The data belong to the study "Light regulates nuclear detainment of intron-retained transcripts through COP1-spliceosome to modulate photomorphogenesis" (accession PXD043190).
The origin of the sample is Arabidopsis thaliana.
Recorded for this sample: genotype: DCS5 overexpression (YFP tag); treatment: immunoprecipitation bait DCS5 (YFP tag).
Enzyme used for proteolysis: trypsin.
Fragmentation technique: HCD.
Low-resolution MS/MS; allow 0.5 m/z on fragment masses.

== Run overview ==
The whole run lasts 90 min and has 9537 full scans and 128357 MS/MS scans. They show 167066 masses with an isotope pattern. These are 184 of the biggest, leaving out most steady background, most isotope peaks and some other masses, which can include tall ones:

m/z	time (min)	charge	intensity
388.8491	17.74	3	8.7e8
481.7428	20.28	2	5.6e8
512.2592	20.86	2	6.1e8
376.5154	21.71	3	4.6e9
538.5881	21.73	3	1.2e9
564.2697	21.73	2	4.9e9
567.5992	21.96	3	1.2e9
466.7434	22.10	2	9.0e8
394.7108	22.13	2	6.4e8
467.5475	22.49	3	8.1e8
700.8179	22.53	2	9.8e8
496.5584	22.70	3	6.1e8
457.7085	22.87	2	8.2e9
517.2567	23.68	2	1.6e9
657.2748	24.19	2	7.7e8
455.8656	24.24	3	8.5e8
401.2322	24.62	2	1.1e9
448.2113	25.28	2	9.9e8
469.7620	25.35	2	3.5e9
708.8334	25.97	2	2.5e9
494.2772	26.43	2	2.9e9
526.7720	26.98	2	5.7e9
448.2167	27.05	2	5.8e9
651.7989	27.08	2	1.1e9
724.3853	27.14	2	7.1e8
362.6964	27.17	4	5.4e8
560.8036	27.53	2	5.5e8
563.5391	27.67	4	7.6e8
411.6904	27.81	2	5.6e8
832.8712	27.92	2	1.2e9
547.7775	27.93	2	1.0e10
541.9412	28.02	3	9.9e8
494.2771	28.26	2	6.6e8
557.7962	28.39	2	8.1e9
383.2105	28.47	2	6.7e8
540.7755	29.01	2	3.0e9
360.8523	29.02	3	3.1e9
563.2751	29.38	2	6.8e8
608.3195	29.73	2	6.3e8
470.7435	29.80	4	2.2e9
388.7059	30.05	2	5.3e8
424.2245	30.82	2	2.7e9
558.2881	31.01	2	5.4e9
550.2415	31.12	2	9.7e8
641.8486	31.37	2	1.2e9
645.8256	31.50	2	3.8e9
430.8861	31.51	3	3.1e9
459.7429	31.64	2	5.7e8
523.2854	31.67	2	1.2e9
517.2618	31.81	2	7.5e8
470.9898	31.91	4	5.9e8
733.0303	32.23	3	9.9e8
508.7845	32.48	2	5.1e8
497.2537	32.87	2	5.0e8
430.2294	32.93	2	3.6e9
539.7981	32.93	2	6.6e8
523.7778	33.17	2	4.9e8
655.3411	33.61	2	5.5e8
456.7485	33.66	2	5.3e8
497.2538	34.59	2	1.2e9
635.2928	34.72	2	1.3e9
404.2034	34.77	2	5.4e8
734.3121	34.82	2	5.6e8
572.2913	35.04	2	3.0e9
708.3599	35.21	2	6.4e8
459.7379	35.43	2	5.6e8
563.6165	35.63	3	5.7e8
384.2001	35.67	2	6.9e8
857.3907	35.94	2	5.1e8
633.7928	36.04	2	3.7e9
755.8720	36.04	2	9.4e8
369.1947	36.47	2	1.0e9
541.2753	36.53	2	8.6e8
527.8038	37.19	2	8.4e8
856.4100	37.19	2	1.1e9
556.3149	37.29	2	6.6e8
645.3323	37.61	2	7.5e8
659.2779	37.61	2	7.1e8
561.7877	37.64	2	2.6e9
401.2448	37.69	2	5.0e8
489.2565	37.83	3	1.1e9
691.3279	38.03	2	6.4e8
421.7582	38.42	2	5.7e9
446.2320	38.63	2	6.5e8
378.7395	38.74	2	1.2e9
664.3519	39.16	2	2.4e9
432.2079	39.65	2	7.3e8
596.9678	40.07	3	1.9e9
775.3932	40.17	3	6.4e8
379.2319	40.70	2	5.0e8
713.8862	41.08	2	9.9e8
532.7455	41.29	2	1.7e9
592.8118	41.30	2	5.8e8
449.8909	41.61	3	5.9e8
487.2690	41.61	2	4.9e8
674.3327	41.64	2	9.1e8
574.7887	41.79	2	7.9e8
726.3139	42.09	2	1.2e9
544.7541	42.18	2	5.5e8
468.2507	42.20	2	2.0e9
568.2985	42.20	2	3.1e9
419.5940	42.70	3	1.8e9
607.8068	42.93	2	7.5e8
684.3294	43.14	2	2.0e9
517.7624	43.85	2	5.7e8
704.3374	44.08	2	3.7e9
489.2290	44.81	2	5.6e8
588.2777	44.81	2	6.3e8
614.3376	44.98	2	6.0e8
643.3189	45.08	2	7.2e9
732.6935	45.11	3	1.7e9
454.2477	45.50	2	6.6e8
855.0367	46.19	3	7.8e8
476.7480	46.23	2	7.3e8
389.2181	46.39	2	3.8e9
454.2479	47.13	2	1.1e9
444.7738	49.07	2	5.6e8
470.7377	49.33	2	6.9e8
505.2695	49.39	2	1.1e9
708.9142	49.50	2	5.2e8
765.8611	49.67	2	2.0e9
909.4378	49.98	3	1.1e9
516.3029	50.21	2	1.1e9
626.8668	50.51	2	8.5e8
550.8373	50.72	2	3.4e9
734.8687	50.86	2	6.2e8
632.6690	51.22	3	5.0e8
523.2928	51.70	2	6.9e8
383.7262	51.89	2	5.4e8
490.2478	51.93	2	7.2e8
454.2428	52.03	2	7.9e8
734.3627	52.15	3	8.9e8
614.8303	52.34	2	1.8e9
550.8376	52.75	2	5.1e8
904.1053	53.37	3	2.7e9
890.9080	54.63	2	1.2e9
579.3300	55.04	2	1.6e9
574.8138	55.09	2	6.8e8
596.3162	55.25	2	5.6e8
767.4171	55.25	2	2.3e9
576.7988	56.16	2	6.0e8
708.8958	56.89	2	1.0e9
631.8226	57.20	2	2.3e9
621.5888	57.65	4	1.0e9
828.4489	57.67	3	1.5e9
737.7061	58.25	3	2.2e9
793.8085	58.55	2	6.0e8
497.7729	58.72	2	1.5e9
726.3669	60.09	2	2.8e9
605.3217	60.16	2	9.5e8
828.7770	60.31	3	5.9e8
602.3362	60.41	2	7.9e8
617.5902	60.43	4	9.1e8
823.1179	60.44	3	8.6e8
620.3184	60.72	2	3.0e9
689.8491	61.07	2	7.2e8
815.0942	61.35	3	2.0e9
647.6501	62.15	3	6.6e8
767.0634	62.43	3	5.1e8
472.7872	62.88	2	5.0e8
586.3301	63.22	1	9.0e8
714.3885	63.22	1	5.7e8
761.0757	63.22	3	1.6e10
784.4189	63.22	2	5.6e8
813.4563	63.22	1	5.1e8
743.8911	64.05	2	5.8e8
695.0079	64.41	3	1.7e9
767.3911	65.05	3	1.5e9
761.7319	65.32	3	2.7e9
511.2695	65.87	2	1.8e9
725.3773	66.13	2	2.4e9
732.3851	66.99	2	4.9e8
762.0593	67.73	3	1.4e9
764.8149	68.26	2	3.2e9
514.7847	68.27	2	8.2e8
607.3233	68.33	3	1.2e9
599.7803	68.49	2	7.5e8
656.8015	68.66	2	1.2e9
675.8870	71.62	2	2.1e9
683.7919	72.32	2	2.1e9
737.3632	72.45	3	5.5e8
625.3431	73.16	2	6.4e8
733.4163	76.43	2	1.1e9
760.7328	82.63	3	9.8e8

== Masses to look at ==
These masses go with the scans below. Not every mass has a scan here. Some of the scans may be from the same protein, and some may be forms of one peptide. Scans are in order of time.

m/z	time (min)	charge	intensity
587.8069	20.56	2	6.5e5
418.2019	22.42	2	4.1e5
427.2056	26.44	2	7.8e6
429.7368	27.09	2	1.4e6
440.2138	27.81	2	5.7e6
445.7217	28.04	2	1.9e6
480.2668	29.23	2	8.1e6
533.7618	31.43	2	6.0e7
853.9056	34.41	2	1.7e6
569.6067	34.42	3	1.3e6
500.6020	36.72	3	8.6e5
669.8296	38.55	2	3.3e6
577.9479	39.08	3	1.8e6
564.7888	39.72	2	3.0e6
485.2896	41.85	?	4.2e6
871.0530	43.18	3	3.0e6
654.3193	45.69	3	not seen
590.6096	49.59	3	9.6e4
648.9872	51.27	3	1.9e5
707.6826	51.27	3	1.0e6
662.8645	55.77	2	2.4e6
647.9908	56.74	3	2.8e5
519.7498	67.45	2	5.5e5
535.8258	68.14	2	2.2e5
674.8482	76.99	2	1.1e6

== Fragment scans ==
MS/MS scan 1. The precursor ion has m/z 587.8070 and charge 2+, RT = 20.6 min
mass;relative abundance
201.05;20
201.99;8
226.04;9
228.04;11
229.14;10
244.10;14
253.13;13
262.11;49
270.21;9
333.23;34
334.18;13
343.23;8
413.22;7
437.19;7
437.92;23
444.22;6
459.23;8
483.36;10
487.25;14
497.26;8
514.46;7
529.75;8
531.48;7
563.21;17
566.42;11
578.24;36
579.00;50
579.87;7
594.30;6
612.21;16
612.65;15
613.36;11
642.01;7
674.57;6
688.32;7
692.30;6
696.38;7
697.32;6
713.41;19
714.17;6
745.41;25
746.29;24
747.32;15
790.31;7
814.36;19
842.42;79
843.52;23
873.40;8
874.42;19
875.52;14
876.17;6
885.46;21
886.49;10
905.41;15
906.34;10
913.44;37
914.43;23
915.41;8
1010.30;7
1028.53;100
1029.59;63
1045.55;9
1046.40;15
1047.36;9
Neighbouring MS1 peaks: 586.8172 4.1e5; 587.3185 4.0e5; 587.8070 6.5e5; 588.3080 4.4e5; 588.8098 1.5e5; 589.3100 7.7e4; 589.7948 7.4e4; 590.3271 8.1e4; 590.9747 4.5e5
Peaks accounted for: 262.11 y2, 333.23 y3, 563.21 y5, 692.30 y6, 905.41 y8, 531.48 y9(2+), 270.21 b2, 483.36 b4, 612.21 b5, 713.41 b6, 842.42 b7, 913.44 b8, 1028.53 b9, 244.10 y2-H2O, 253.13 b2-NH3, 594.30 b5-H2O, 696.38 b6-NH3, 885.46 a8, 579.00 parent-H2O(2+), 843.52 b7+i, 906.34 y8+i, 914.43 b8+i, 1029.59 b9+i
Top hit: LRNVETEADK (secure)
Protein: ATP synthase subunit b, chloroplastic (atpF, P56759)

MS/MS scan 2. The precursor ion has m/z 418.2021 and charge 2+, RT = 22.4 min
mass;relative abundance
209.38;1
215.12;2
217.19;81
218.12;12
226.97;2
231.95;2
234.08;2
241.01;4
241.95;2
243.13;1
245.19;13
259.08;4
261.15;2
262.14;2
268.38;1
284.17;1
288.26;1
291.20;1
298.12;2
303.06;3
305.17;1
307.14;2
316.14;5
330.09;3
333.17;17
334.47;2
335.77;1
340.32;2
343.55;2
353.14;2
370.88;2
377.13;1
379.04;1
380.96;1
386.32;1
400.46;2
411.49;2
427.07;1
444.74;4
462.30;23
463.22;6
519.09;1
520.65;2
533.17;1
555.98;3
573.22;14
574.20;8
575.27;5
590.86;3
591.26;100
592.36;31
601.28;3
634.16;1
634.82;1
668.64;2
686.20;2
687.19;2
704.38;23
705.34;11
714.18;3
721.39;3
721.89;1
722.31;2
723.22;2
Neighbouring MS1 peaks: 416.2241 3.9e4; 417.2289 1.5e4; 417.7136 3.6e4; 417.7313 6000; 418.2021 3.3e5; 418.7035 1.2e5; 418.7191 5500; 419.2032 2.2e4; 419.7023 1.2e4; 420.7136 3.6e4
Peaks accounted for: 262.14 y2, 333.17 y3, 462.30 y4, 591.26 y5, 704.38 y6, 245.19 b2, 316.14 y3-NH3, 573.22 y5-H2O, 217.19 a2, 463.22 y4+i, 592.36 y5+i, 705.34 y6+i
Top hit: MIEEASR (favoured); MEIEASR (outside chance)
The evidence is split between these peptides.
Protein: CRS1 / YhbY (CRM) domain-containing protein (EMB1865, Q9LS51), if the peptide is right

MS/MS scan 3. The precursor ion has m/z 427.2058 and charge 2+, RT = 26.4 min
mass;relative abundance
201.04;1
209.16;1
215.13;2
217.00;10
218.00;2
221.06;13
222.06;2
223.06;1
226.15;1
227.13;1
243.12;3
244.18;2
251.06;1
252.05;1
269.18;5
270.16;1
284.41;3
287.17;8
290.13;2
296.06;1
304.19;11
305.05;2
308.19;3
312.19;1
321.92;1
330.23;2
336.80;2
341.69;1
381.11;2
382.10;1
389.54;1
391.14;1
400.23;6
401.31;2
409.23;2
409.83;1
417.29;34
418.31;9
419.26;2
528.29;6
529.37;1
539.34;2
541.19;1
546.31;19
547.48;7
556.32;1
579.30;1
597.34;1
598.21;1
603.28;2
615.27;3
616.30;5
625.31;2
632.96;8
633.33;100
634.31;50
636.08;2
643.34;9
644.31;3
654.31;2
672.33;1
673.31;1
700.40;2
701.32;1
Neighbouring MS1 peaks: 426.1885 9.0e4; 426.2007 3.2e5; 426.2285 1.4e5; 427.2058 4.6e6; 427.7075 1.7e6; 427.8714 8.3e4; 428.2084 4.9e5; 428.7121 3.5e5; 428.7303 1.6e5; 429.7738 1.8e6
Peaks accounted for: 304.19 y2, 417.29 y3, 546.31 y4, 633.33 y5, 221.06 b2, 308.19 b3, 287.17 y2-NH3, 400.23 y3-NH3, 528.29 y4-H2O, 615.27 y5-H2O, 616.30 y5-NH3, 290.13 b3-H2O, 401.31 y3-NH3+i, 529.37 y4-H2O+i, 547.48 y4+i, 634.31 y5+i
Top hit: GYSEIER (secure)
Protein: ATP synthase subunit b, chloroplastic (atpF, P56759)

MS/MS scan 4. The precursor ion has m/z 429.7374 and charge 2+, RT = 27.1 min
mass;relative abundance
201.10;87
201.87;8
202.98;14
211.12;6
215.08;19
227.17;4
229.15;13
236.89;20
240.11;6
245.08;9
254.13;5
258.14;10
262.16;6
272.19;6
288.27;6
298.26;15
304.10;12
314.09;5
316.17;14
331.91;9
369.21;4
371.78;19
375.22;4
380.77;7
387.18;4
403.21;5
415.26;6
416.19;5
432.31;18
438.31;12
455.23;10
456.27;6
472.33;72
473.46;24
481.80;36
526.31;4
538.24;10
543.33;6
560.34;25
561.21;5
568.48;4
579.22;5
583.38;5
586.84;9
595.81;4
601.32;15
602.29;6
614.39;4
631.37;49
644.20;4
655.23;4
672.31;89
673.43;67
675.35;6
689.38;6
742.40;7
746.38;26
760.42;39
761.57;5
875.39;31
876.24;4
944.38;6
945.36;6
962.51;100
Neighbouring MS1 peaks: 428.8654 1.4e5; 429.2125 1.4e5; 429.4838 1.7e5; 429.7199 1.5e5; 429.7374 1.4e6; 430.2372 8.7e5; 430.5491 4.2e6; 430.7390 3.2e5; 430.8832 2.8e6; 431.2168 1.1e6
Peaks accounted for: 262.16 y2, 375.22 y3, 472.33 y4, 236.89 y4(2+), 601.32 y5, 672.31 y6, 258.14 b3, 387.18 b4, 245.08 y2-NH3, 455.23 y4-NH3, 583.38 y5-H2O, 240.11 b3-H2O, 369.21 b4-H2O, 579.22 b6-H2O, 473.46 y4+i, 602.29 y5+i
Top hit: SVAEPISR (probable)
Protein: Internal alternative NAD(P)H-ubiquinone oxidoreductase A1, mitochondrial (NDA1, Q8GWA1) (or a close relative)

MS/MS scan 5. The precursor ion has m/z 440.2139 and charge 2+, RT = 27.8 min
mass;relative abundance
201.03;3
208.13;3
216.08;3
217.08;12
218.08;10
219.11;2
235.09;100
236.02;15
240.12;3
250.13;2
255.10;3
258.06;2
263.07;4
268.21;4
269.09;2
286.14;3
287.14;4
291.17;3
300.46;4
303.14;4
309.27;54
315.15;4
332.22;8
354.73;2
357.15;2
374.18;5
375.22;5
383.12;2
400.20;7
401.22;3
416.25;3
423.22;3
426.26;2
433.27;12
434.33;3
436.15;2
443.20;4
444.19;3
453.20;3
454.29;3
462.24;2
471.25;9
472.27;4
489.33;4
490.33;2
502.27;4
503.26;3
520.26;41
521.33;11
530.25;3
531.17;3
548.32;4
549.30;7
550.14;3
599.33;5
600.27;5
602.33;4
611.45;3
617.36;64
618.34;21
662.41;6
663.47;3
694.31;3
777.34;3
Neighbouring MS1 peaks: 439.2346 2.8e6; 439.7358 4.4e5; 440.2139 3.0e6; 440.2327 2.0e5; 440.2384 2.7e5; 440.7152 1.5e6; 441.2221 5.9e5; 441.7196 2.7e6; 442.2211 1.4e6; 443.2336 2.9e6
Peaks accounted for: 433.27 y4, 217.08 y4(2+), 520.26 y5, 617.36 y6, 309.27 y6(2+), 263.07 b2, 548.32 b5, 315.15 y3-NH3, 416.25 y4-NH3, 502.27 y5-H2O, 599.33 y6-H2O, 530.25 b5-H2O, 235.09 a2, 434.33 y4+i, 521.33 y5+i, 618.34 y6+i
Top hit: DFPSTNAK (secure)
Protein: Bifunctional L-3-cyanoalanine synthase/cysteine synthase C1, mitochondrial (CYSC1, Q9S757)

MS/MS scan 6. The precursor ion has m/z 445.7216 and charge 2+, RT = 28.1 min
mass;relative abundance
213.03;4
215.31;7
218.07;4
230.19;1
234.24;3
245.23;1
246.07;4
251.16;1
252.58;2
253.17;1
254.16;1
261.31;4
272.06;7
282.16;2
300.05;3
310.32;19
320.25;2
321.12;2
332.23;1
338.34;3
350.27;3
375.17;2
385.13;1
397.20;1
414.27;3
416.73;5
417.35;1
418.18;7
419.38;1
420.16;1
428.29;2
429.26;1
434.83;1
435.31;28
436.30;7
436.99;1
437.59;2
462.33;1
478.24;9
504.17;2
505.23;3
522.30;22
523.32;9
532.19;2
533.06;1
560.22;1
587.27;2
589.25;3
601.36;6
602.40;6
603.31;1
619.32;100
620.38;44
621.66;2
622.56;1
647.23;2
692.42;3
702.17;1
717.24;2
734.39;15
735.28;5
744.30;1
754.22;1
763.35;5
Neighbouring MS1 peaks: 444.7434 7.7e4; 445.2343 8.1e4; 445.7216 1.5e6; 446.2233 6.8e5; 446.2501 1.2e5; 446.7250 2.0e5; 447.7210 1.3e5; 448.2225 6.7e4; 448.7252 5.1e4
Peaks accounted for: 338.34 y2, 435.31 y3, 522.30 y4, 619.32 y5, 310.32 y5(2+), 734.39 y6, 272.06 b3, 321.12 y2-NH3, 418.18 y3-NH3, 505.23 y4-NH3, 601.36 y5-H2O, 419.38 y3-NH3+i, 436.30 y3+i, 523.32 y4+i, 620.38 y5+i, 735.28 y6+i
Top hit: GVDPSPYR (secure)
Protein: F13K23.5 protein (F13K23.5, Q9LPW9)

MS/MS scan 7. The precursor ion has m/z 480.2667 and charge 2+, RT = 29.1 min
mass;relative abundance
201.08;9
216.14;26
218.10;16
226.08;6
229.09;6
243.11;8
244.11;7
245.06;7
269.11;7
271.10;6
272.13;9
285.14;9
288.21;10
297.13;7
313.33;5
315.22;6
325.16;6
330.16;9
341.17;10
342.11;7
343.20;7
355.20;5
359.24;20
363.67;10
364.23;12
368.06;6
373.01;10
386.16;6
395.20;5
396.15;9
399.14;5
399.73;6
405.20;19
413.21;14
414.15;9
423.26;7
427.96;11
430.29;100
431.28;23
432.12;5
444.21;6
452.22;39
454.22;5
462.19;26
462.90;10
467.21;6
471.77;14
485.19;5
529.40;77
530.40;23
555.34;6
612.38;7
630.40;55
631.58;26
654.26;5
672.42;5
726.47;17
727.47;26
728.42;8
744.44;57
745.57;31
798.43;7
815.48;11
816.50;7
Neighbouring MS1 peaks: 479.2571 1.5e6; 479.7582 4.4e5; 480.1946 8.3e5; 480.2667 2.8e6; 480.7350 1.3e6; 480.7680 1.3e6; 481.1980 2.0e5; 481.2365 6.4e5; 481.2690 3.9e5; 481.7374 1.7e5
Peaks accounted for: 288.21 y2, 359.24 y3, 430.29 y4, 529.40 y5, 630.40 y6, 744.44 y7, 373.01 y7(2+), 815.48 y8, 216.14 b3, 330.16 b4, 672.42 b8, 271.10 y2-NH3, 341.17 y3-H2O, 612.38 y6-H2O, 726.47 y7-H2O, 727.47 y7-NH3, 798.43 y8-NH3, 413.21 b5-H2O, 654.26 b8-H2O, 530.40 y5+i, 631.58 y6+i, 728.42 y7-NH3+i, 745.57 y7+i, 816.50 y8+i
Top hit: SGANTVAAIR (secure)
Protein: Bifunctional L-3-cyanoalanine synthase/cysteine synthase C1, mitochondrial (CYSC1, Q9S757)

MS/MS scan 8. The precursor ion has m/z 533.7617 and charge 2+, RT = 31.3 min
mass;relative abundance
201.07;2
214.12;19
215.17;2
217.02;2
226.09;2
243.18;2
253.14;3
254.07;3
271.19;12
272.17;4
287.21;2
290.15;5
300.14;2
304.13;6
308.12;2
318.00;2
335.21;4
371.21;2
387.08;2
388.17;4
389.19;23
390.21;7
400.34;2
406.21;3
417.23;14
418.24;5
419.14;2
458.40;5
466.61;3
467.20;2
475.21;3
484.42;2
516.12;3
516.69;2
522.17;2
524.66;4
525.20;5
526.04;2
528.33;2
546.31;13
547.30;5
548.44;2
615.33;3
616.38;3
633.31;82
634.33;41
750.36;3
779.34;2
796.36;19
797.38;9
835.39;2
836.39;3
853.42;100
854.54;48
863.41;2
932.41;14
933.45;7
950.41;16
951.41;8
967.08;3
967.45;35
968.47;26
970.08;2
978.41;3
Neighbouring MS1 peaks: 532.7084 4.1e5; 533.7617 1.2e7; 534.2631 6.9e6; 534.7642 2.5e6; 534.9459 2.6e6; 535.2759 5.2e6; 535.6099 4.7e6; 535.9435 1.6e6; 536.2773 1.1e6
Against scan 3, this peptide measures about 213.11 Da heavier. Recurring here: that scan's y2, y3, y4 and y5.
Peaks accounted for: 304.13 y2, 417.23 y3, 546.31 y4, 633.31 y5, 796.36 y6, 853.42 y7, 967.45 y8, 214.12 b2, 271.19 b3, 287.21 y2-NH3, 528.33 y4-H2O, 615.33 y5-H2O, 835.39 y7-H2O, 836.39 y7-NH3, 950.41 y8-NH3, 253.14 b3-H2O, 243.18 a3, 406.21 a4, 418.24 y3+i, 547.30 y4+i, 634.33 y5+i, 797.38 y6+i, 854.54 y7+i, 951.41 y8-NH3+i, 968.47 y8+i
Top hit: VNGYSEIER (secure)
Protein: ATP synthase subunit b, chloroplastic (atpF, P56759)

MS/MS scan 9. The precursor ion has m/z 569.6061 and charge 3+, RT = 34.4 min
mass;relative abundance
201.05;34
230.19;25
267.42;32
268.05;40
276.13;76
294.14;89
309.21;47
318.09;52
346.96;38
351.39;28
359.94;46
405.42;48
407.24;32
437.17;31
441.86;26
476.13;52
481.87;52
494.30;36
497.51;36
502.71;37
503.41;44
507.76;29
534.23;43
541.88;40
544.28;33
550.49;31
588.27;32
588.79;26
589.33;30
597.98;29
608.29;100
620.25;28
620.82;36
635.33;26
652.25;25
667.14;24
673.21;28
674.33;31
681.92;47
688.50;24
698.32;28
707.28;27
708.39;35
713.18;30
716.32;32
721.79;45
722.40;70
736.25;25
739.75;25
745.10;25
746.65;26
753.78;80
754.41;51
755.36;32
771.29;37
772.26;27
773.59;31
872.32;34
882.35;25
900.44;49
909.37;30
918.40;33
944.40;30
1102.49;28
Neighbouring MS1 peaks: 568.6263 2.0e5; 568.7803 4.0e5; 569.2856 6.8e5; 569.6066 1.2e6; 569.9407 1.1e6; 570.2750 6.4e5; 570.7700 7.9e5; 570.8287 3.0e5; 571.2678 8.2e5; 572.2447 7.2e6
Peaks accounted for: 294.14 y2, 407.24 y3, 494.30 y4, 608.29 y5, 771.29 y6, 872.32 y7, 437.17 y7(2+), 1102.49 y9, 620.25 y10(2+), 753.78 y13(2+), 201.05 b2, 550.49 b10(2+), 707.28 b13(2+), 276.13 y2-H2O, 698.32 b13-H2O(2+)
Top hit: EAPGIHETTYNSIM[Oxidation]K (secure)
Protein: Actin-7 (ACT7, P53492)

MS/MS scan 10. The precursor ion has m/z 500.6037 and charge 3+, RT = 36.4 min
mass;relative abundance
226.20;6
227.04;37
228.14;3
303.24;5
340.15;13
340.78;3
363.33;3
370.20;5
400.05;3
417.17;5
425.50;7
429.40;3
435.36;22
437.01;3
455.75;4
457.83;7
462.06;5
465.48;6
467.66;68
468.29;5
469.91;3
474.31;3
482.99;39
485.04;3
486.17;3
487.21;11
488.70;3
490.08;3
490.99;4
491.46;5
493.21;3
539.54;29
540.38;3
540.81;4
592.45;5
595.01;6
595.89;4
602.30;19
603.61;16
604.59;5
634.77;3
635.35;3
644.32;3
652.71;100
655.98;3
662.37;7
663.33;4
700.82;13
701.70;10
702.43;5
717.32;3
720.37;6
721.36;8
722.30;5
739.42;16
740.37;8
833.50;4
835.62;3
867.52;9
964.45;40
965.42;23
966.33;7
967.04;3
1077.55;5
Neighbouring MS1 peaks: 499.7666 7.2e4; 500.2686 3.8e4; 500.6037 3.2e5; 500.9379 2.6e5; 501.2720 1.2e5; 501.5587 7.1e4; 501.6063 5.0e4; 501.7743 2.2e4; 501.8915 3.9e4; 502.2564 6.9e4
Peaks accounted for: 303.24 y2, 487.21 y4, 602.30 y5, 739.42 y6, 370.20 y6(2+), 867.52 y7, 964.45 y8, 482.99 y8(2+), 1077.55 y9, 539.54 y9(2+), 603.61 y10(2+), 652.71 y11(2+), 435.36 y11(3+), 700.82 y12(2+), 467.66 y12(3+), 721.36 y6-H2O, 722.30 y6-H2O+i, 740.37 y6+i, 965.42 y8+i
Top hit: VPPELPQHDAIQR (secure)
Protein: Alpha,alpha-trehalose-phosphate synthase [UDP-forming] 1 (TPS1, Q9SYM4)

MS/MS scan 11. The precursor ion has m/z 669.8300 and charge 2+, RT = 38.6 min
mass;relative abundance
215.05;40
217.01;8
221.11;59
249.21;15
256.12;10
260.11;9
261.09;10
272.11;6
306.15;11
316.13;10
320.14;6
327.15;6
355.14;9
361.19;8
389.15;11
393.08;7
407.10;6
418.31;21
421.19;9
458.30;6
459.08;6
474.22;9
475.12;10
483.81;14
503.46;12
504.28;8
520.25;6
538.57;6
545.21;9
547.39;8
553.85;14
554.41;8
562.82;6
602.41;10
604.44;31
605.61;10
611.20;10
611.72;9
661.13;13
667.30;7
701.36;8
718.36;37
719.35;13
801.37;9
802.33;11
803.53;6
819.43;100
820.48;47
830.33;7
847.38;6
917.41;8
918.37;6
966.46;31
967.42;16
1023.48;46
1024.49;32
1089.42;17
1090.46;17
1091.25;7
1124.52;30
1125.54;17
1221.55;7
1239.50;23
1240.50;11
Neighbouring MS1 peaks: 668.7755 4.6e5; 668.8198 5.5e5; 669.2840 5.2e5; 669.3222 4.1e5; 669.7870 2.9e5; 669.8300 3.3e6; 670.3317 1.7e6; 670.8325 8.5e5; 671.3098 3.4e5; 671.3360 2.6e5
Peaks accounted for: 260.11 y2, 361.19 y3, 418.31 y4, 547.39 y5, 604.44 y6, 718.36 y7, 819.43 y8, 966.46 y9, 483.81 y9(2+), 1023.48 y10, 1124.52 y11, 562.82 y11(2+), 1239.50 y12, 215.05 b2, 316.13 b3, 520.25 b5, 701.36 y7-NH3, 801.37 y8-H2O, 802.33 y8-NH3, 553.85 y11-H2O(2+), 1221.55 y12-H2O, 355.14 b4-H2O, 661.13 parent-H2O(2+), 605.61 y6+i, 719.35 y7+i, 803.53 y8-NH3+i, 820.48 y8+i, 967.42 y9+i, 1024.49 y10+i, 1125.54 y11+i, 1240.50 y12+i
Top hit: VDTGFTNGEGTIK (secure)
Protein: Eukaryotic translation initiation factor 3 subunit F (TIF3F1, O04202)

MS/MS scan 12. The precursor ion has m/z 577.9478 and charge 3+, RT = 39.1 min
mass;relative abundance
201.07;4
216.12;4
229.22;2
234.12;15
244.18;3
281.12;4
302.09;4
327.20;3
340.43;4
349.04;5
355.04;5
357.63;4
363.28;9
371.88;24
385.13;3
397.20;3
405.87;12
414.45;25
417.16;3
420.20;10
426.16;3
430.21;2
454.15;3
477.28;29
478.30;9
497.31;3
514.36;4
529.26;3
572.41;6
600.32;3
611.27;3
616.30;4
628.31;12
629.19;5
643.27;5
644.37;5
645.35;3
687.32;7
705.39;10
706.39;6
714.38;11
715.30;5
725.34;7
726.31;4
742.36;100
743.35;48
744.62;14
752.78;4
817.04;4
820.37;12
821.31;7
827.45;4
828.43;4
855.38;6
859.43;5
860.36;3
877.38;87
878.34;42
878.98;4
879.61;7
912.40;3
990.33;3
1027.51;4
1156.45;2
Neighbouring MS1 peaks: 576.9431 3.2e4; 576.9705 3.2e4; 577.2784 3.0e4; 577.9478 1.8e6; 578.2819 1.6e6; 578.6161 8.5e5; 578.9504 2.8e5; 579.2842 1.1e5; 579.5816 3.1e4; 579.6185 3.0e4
Peaks accounted for: 234.12 y2, 420.20 y3, 477.28 y4, 705.39 y6, 820.37 y7, 877.38 y8, 817.04 y14(2+), 229.22 b2, 385.13 b3, 742.36 b6, 371.88 b6(2+), 855.38 b7, 912.40 b8, 1027.51 b9, 1156.45 b10, 216.12 y2-H2O, 687.32 y6-H2O, 859.43 y8-H2O, 497.31 b4-NH3, 611.27 b5-NH3, 725.34 b6-NH3, 201.07 a2, 714.38 a6, 628.31 b5 or b11(2+), 478.30 y4+i, 706.39 y6+i, 726.31 b6-NH3+i, 743.35 b6+i, 821.31 y7+i, 878.34 y8+i
Top hit: VERENNIGDEVGWSK (secure)
Protein: Late embryogenesis abundant protein (LEA) family protein (At3g62580, F4IYB7)

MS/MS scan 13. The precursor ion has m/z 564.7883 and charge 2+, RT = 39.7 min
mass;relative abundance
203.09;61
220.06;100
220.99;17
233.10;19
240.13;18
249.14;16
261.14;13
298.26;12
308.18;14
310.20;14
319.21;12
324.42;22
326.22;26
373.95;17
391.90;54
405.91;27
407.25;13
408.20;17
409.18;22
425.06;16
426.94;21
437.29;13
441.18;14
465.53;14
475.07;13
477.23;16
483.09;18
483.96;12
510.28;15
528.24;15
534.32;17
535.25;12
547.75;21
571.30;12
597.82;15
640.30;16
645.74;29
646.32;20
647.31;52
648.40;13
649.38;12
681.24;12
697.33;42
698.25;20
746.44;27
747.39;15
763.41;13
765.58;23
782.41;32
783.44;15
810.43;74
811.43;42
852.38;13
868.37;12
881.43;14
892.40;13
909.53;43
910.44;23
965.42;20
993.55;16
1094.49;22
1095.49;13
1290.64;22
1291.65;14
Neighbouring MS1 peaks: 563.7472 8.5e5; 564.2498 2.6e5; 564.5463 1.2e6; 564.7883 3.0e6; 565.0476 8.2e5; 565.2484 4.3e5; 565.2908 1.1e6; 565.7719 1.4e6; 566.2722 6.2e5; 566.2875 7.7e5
Peaks accounted for: 220.06 y2, 319.21 y3, 868.37 y8, 965.42 y9, 261.14 b2, 640.30 b5, 697.33 b6, 810.43 b7, 405.91 b7(2+), 909.53 b8, 203.09 y2-NH3, 233.10 a2, 782.41 a7, 698.25 b6+i, 811.43 b7+i, 910.44 b8+i
Top hit: YPIEHGIVSN (secure)
Protein: Actin-7 (ACT7, P53492) (or a close relative)

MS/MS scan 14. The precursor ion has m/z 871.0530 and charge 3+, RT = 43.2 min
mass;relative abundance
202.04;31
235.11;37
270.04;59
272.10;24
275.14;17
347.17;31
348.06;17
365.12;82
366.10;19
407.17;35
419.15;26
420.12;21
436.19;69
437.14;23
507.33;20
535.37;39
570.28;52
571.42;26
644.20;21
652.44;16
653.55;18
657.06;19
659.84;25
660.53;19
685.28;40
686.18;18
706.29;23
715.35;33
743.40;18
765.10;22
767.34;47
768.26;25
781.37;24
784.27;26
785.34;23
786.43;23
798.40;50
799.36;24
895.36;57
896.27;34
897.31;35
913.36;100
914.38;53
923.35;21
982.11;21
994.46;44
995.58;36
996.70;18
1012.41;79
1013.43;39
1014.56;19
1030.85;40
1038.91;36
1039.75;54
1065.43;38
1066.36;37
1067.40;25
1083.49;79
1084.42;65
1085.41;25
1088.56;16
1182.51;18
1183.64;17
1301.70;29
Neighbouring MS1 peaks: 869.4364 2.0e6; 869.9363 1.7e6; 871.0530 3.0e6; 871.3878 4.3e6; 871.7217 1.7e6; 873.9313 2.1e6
Peaks accounted for: 270.04 y2, 407.17 y3, 570.28 y4, 685.28 y5, 798.40 y6, 913.36 y7, 1083.49 y9, 1182.51 y10, 1038.91 y18(2+), 1088.56 y19(2+), 202.04 b2, 365.12 b3, 436.19 b4, 535.37 b5, 715.35 b13(2+), 765.10 b14(2+), 347.17 b3-H2O, 419.15 b4-NH3, 706.29 b13-H2O(2+), 781.37 y6-NH3 or b21(3+), 994.46 b9-H2O or y8-H2O, 1012.41 y8 or b9, 366.10 b3+i, 437.14 b4+i, 571.42 y4+i, 686.18 y5+i, 799.36 y6+i, 914.38 y7+i, 1084.42 y9+i
Top hit: NSYAVPHNESSDQVAVDIDYHHN (secure)
Protein: Eukaryotic translation initiation factor 3 subunit F (TIF3F1, O04202)

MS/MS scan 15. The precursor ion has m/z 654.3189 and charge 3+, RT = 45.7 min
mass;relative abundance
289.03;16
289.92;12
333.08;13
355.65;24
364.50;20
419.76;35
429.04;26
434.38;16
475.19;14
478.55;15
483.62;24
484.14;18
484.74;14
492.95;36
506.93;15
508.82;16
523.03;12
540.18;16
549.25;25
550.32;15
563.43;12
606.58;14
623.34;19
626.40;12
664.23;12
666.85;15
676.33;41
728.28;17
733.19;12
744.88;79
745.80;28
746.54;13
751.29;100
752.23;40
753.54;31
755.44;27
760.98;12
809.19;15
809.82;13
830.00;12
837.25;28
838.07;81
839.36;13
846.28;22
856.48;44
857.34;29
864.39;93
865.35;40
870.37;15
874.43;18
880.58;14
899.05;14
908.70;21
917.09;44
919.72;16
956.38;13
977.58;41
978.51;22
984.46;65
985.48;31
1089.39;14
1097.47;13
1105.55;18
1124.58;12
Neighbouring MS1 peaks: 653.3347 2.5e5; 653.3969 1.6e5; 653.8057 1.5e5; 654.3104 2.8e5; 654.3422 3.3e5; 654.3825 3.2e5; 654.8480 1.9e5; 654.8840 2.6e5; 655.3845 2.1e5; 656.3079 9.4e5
Peaks accounted for: 434.38 y3, 549.25 y4, 664.23 y5, 751.29 y6, 864.39 y7, 977.58 y8, 1105.55 y9, 917.09 y15(2+), 626.40 b6, 856.48 b8, 429.04 b8(2+), 984.46 b9, 492.95 b9(2+), 1097.47 b10, 419.76 b8-H2O(2+), 899.05 b16-H2O(2+), 755.44 b7 or b14-H2O(2+), 752.23 y6+i, 857.34 b8+i, 865.35 y7+i, 978.51 y8+i, 985.48 b9+i
Top hit: GAPRPM[Oxidation]ETQIISDDTWK (secure)
Protein: Probable inactive ATP-dependent zinc metalloprotease FTSHI 4, chloroplastic (FTSHI4, F4KF14)

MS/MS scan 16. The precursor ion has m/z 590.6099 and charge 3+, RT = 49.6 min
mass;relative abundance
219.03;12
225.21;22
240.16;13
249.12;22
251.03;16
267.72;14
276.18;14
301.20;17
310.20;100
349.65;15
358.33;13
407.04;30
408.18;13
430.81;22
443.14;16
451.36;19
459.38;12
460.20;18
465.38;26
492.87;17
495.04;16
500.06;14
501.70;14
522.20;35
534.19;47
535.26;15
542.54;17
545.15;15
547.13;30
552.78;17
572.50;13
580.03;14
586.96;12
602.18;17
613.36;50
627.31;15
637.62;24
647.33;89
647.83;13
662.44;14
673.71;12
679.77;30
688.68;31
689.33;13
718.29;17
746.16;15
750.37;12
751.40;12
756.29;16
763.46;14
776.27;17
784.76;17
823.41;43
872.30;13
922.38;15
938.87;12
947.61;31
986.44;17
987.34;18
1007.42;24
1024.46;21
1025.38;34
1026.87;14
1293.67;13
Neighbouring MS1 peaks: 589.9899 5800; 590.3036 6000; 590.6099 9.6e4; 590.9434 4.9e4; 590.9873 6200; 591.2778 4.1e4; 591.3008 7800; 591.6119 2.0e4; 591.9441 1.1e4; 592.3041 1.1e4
Peaks accounted for: 276.18 y2, 407.04 y3, 522.20 y4, 823.41 y6, 1024.46 y8, 1293.67 y11, 534.19 b5, 267.72 b5(2+), 947.61 b9, 465.38 b9-H2O(2+), 647.33 b6 or y11(2+), 535.26 b5+i
Top hit: PIEHGIVSNWDDMEK (secure)
Protein: Actin-7 (ACT7, P53492) (or a close relative)

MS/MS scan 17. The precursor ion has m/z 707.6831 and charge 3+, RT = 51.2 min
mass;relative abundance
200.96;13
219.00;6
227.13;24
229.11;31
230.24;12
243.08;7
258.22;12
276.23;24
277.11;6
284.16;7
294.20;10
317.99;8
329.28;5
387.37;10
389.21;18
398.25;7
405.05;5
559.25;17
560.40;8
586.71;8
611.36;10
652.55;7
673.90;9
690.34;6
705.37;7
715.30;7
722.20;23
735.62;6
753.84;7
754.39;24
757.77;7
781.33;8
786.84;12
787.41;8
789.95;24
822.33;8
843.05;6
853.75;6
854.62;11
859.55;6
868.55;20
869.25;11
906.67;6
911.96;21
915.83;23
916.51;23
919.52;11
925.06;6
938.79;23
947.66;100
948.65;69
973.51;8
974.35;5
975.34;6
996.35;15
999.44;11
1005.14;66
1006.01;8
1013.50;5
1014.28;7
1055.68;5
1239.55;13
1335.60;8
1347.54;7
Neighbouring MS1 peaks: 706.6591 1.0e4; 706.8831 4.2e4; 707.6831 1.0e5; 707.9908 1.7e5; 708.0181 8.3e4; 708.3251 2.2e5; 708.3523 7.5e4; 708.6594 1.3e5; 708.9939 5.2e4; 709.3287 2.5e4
Peaks accounted for: 294.20 y2, 973.51 y8, 1239.55 y10, 705.37 y12(2+), 753.84 y13(2+), 919.52 y16(2+), 947.66 y17(2+), 227.13 b2, 284.16 b3, 276.23 y2-H2O, 389.21 y3-H2O, 611.36 y10-H2O(2+), 1335.60 y11-NH3, 974.35 y8+i
Top hit: LIGMEAPGIHETTYNSIM[Oxidation]K (secure)
Protein: Actin-7 (ACT7, P53492)

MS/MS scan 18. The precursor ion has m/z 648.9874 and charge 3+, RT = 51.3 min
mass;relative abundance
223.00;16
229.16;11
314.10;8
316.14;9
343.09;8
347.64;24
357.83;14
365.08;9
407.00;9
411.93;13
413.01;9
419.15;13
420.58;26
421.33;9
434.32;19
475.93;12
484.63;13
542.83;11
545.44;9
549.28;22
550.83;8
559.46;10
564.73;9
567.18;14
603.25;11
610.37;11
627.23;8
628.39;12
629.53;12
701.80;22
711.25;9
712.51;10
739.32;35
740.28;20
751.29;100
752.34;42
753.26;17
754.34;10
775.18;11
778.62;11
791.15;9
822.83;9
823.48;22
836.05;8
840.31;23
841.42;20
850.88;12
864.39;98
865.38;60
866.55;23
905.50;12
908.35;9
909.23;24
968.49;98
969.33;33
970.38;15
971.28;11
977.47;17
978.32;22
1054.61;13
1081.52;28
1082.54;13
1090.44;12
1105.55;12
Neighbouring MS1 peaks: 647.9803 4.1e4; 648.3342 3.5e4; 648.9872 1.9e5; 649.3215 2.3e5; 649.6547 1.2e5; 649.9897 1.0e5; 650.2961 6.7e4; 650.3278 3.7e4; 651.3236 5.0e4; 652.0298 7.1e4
Against scan 15, this peptide measures about 15.99 Da lighter. Shared peaks include that scan's y3, y4, y6, y7, y8 and y9. Moved by the same mass, divided by the ion's charge: that scan's b6 to 610.37, b8 to 840.31, b9 to 968.49, b9(2+) to 484.63, b10 to 1081.52.
Peaks accounted for: 434.32 y3, 549.28 y4, 751.29 y6, 864.39 y7, 977.47 y8, 1105.55 y9, 909.23 y15(2+), 610.37 b6, 739.32 b7, 840.31 b8, 968.49 b9, 484.63 b9(2+), 1081.52 b10, 316.14 y2-NH3, 740.28 b7+i, 752.34 y6+i, 865.38 y7+i, 969.33 b9+i, 1082.54 b10+i
Top hit: GAPRPMETQIISDDTWK (secure)
Protein: Probable inactive ATP-dependent zinc metalloprotease FTSHI 4, chloroplastic (FTSHI4, F4KF14)

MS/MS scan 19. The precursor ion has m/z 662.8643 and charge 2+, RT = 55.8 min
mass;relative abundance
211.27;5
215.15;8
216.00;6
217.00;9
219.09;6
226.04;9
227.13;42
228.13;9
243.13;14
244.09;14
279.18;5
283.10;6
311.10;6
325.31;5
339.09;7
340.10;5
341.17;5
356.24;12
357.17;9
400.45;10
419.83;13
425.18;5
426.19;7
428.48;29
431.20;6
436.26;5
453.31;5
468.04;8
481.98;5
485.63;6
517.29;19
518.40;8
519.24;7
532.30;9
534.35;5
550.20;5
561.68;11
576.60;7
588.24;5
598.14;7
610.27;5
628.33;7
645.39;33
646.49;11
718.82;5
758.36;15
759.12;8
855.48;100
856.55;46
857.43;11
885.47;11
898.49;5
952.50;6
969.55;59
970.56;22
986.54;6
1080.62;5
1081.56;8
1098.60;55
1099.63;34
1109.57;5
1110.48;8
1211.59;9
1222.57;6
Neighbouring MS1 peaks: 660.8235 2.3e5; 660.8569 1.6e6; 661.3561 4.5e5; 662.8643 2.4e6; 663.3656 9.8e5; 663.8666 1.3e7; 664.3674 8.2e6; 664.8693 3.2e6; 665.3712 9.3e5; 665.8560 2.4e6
Peaks accounted for: 517.29 y4, 645.39 y5, 758.36 y6, 855.48 y7, 428.48 y7(2+), 969.55 y8, 1098.60 y9, 1211.59 y10, 227.13 b2, 356.24 b3, 628.33 y5-NH3, 952.50 y8-NH3, 1080.62 y9-H2O, 1081.56 y9-NH3, 453.31 b4-NH3, 518.40 y4+i, 646.49 y5+i, 856.55 y7+i, 970.56 y8+i, 1099.63 y9+i
Top hit: ILENPIQNLDR (secure)
Protein: Pre-mRNA-processing factor 39-1 (PRP39-1, Q93ZR3)

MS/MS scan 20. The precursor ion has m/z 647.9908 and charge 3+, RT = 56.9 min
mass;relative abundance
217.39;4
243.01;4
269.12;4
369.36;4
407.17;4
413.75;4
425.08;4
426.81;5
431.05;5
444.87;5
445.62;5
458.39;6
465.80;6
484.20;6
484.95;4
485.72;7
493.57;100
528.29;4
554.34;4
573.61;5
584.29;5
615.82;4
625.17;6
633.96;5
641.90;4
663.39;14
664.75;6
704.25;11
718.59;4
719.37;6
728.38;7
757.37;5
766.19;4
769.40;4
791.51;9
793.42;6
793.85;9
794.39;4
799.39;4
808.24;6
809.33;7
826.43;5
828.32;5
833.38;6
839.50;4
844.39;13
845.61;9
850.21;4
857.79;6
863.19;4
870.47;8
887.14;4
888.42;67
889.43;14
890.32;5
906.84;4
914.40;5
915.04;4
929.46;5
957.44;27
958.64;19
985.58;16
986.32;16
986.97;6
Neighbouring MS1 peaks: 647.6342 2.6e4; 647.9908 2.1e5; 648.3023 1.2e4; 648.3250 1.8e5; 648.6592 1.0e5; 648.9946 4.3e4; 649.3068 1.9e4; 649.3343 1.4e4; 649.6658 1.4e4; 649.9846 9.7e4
Peaks accounted for: 458.39 y4, 704.25 y6, 791.51 y7, 888.42 y8, 985.58 y9, 493.57 y9(2+), 757.37 b7, 844.39 b8, 957.44 b9, 889.43 y8+i
Top hit: GKEEPESSLPPSMDGLLR (secure)
Protein: Flowering locus K homology domain (FLK, Q9SR13)

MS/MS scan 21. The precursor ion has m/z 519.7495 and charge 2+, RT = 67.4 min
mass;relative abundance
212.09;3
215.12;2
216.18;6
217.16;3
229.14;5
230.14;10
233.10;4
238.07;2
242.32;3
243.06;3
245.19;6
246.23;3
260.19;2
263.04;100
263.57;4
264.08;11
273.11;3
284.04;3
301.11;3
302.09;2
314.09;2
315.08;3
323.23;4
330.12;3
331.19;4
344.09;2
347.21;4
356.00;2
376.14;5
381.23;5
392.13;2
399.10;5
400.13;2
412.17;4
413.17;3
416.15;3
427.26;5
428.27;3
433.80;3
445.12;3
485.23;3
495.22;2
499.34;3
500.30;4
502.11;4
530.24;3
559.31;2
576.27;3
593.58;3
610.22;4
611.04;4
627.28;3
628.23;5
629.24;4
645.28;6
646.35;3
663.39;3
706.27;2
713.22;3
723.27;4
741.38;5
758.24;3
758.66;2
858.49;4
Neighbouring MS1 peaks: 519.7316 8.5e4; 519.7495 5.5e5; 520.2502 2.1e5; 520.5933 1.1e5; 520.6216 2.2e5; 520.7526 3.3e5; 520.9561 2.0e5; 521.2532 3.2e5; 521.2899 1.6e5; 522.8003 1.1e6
Peaks accounted for: nothing assigned
Top hit: unidentified

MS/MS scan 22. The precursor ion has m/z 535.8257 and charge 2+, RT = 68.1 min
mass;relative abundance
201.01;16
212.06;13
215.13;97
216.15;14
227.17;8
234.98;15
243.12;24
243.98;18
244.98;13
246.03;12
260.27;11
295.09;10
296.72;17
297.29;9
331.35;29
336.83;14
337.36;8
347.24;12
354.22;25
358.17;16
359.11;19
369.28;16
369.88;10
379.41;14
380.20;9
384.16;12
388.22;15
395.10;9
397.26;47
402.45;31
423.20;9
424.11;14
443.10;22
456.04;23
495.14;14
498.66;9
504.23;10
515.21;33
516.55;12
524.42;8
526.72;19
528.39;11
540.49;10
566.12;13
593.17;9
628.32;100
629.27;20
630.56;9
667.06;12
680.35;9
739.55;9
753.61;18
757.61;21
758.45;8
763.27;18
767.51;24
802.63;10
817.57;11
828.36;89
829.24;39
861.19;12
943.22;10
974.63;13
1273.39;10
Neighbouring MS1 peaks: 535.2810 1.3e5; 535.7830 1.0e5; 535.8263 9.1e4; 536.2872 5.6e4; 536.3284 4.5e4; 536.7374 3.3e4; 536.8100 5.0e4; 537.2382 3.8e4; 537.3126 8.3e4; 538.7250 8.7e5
Peaks accounted for: 260.27 y2, 331.35 y3, 402.45 y4, 515.21 y5, 628.32 y6, 757.61 y7, 379.41 y7(2+), 828.36 y8, 243.12 b2, 443.10 b4, 384.16 y4-H2O, 215.13 a2, 526.72 parent-H2O(2+), 629.27 y6+i, 758.45 y7+i, 829.24 y8+i
Top hit: ELAELIAAIK (secure)
Protein: Glutamyl-tRNA(Gln) amidotransferase subunit B, chloroplastic/mitochondrial (GATB, Q9FV81)

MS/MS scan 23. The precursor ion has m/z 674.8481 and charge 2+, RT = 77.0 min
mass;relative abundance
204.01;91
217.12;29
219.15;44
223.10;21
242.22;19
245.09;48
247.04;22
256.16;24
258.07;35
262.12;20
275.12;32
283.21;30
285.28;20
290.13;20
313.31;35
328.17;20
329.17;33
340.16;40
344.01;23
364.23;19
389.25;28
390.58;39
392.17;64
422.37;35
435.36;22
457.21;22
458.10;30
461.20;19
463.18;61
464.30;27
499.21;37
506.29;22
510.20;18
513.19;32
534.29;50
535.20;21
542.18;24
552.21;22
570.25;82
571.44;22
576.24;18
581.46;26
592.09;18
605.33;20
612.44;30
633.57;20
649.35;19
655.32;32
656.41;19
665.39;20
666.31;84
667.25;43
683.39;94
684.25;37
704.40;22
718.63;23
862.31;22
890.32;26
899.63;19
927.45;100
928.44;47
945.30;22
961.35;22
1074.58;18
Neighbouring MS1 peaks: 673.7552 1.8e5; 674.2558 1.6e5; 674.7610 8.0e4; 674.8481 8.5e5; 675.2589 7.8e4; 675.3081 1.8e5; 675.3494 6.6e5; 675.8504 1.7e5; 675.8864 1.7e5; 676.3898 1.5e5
Peaks accounted for: 204.01 y2, 275.12 y3, 422.37 y4, 256.16 b3, 313.31 b4, 513.19 b6, 570.25 b7, 683.39 b8, 927.45 b10, 1074.58 b11, 665.39 b8-H2O, 552.21 y5-NH3 or b7-H2O, 571.44 b7+i, 684.25 b8+i, 928.44 b10+i
Top hit: AIAGEAGLPFFAAN (secure)
Protein: Probable inactive ATP-dependent zinc metalloprotease FTSHI 4, chloroplastic (FTSHI4, F4KF14)

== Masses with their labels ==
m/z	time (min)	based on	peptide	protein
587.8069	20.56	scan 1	LRNVETEADK	atpF
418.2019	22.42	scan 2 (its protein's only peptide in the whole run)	MIEEASR (uncertain)	CRS1 / YhbY (CRM) domain-containing protein (Q9LS51), if the peptide is right (rests on one peptide)
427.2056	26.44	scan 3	GYSEIER	atpF
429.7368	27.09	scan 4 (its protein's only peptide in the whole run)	SVAEPISR	NDA1 (or a close relative) (rests on one peptide)
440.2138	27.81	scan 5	DFPSTNAK	CYSC1
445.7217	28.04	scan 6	GVDPSPYR	F13K23.5
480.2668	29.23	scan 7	SGANTVAAIR	CYSC1
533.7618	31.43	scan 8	VNGYSEIER	atpF
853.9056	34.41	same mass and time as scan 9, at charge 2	EAPGIHETTYNSIM[Oxidation]K	ACT7
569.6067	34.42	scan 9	EAPGIHETTYNSIM[Oxidation]K	ACT7
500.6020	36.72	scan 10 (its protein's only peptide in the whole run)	VPPELPQHDAIQR	TPS1 (rests on one peptide)
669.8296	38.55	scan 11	VDTGFTNGEGTIK	TIF3F1
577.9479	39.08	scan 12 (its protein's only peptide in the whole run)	VERENNIGDEVGWSK	Late embryogenesis abundant protein (LEA) family protein (F4IYB7) (rests on one peptide)
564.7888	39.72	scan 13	YPIEHGIVSN	ACT7 (or a close relative)
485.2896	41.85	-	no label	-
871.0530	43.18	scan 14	NSYAVPHNESSDQVAVDIDYHHN	TIF3F1
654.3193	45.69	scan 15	GAPRPM[Oxidation]ETQIISDDTWK	FTSHI4
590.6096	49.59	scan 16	PIEHGIVSNWDDMEK	ACT7 (or a close relative)
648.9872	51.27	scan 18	GAPRPMETQIISDDTWK	FTSHI4
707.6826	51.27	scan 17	LIGMEAPGIHETTYNSIM[Oxidation]K	ACT7
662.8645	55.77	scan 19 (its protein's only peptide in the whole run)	ILENPIQNLDR	PRP39-1 (rests on one peptide)
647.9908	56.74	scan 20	GKEEPESSLPPSMDGLLR	FLK
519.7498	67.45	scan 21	no label	-
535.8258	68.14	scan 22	ELAELIAAIK	GATB
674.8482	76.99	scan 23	AIAGEAGLPFFAAN	FTSHI4

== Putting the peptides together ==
- Scans 1, 3 and 8: 3 peptides of ATP synthase subunit b, chloroplastic (atpF, P56759). These scans cover residues 85-94 and 97-105 of its 184 residues.
- Scans 5 and 7: 2 peptides of Bifunctional L-3-cyanoalanine synthase/cysteine synthase C1, mitochondrial (CYSC1, Q9S757). These scans cover residues 43-50 and 314-323 of its 368 residues.
- Scans 9, 13, 16 and 17: 4 peptides of Actin-7 (ACT7, P53492). These scans cover residues 71-86 and 268-286 of its 377 residues. 2 of the peptides could also come from a close relative.
- Scans 11 and 14: 2 peptides of Eukaryotic translation initiation factor 3 subunit F (TIF3F1, O04202). These scans cover residues 70-92 and 139-151 of its 293 residues.
- Scans 15, 18 and 23: 2 peptides of Probable inactive ATP-dependent zinc metalloprotease FTSHI 4, chloroplastic (FTSHI4, F4KF14). These scans cover residues 368-381 and 802-818 of its 855 residues.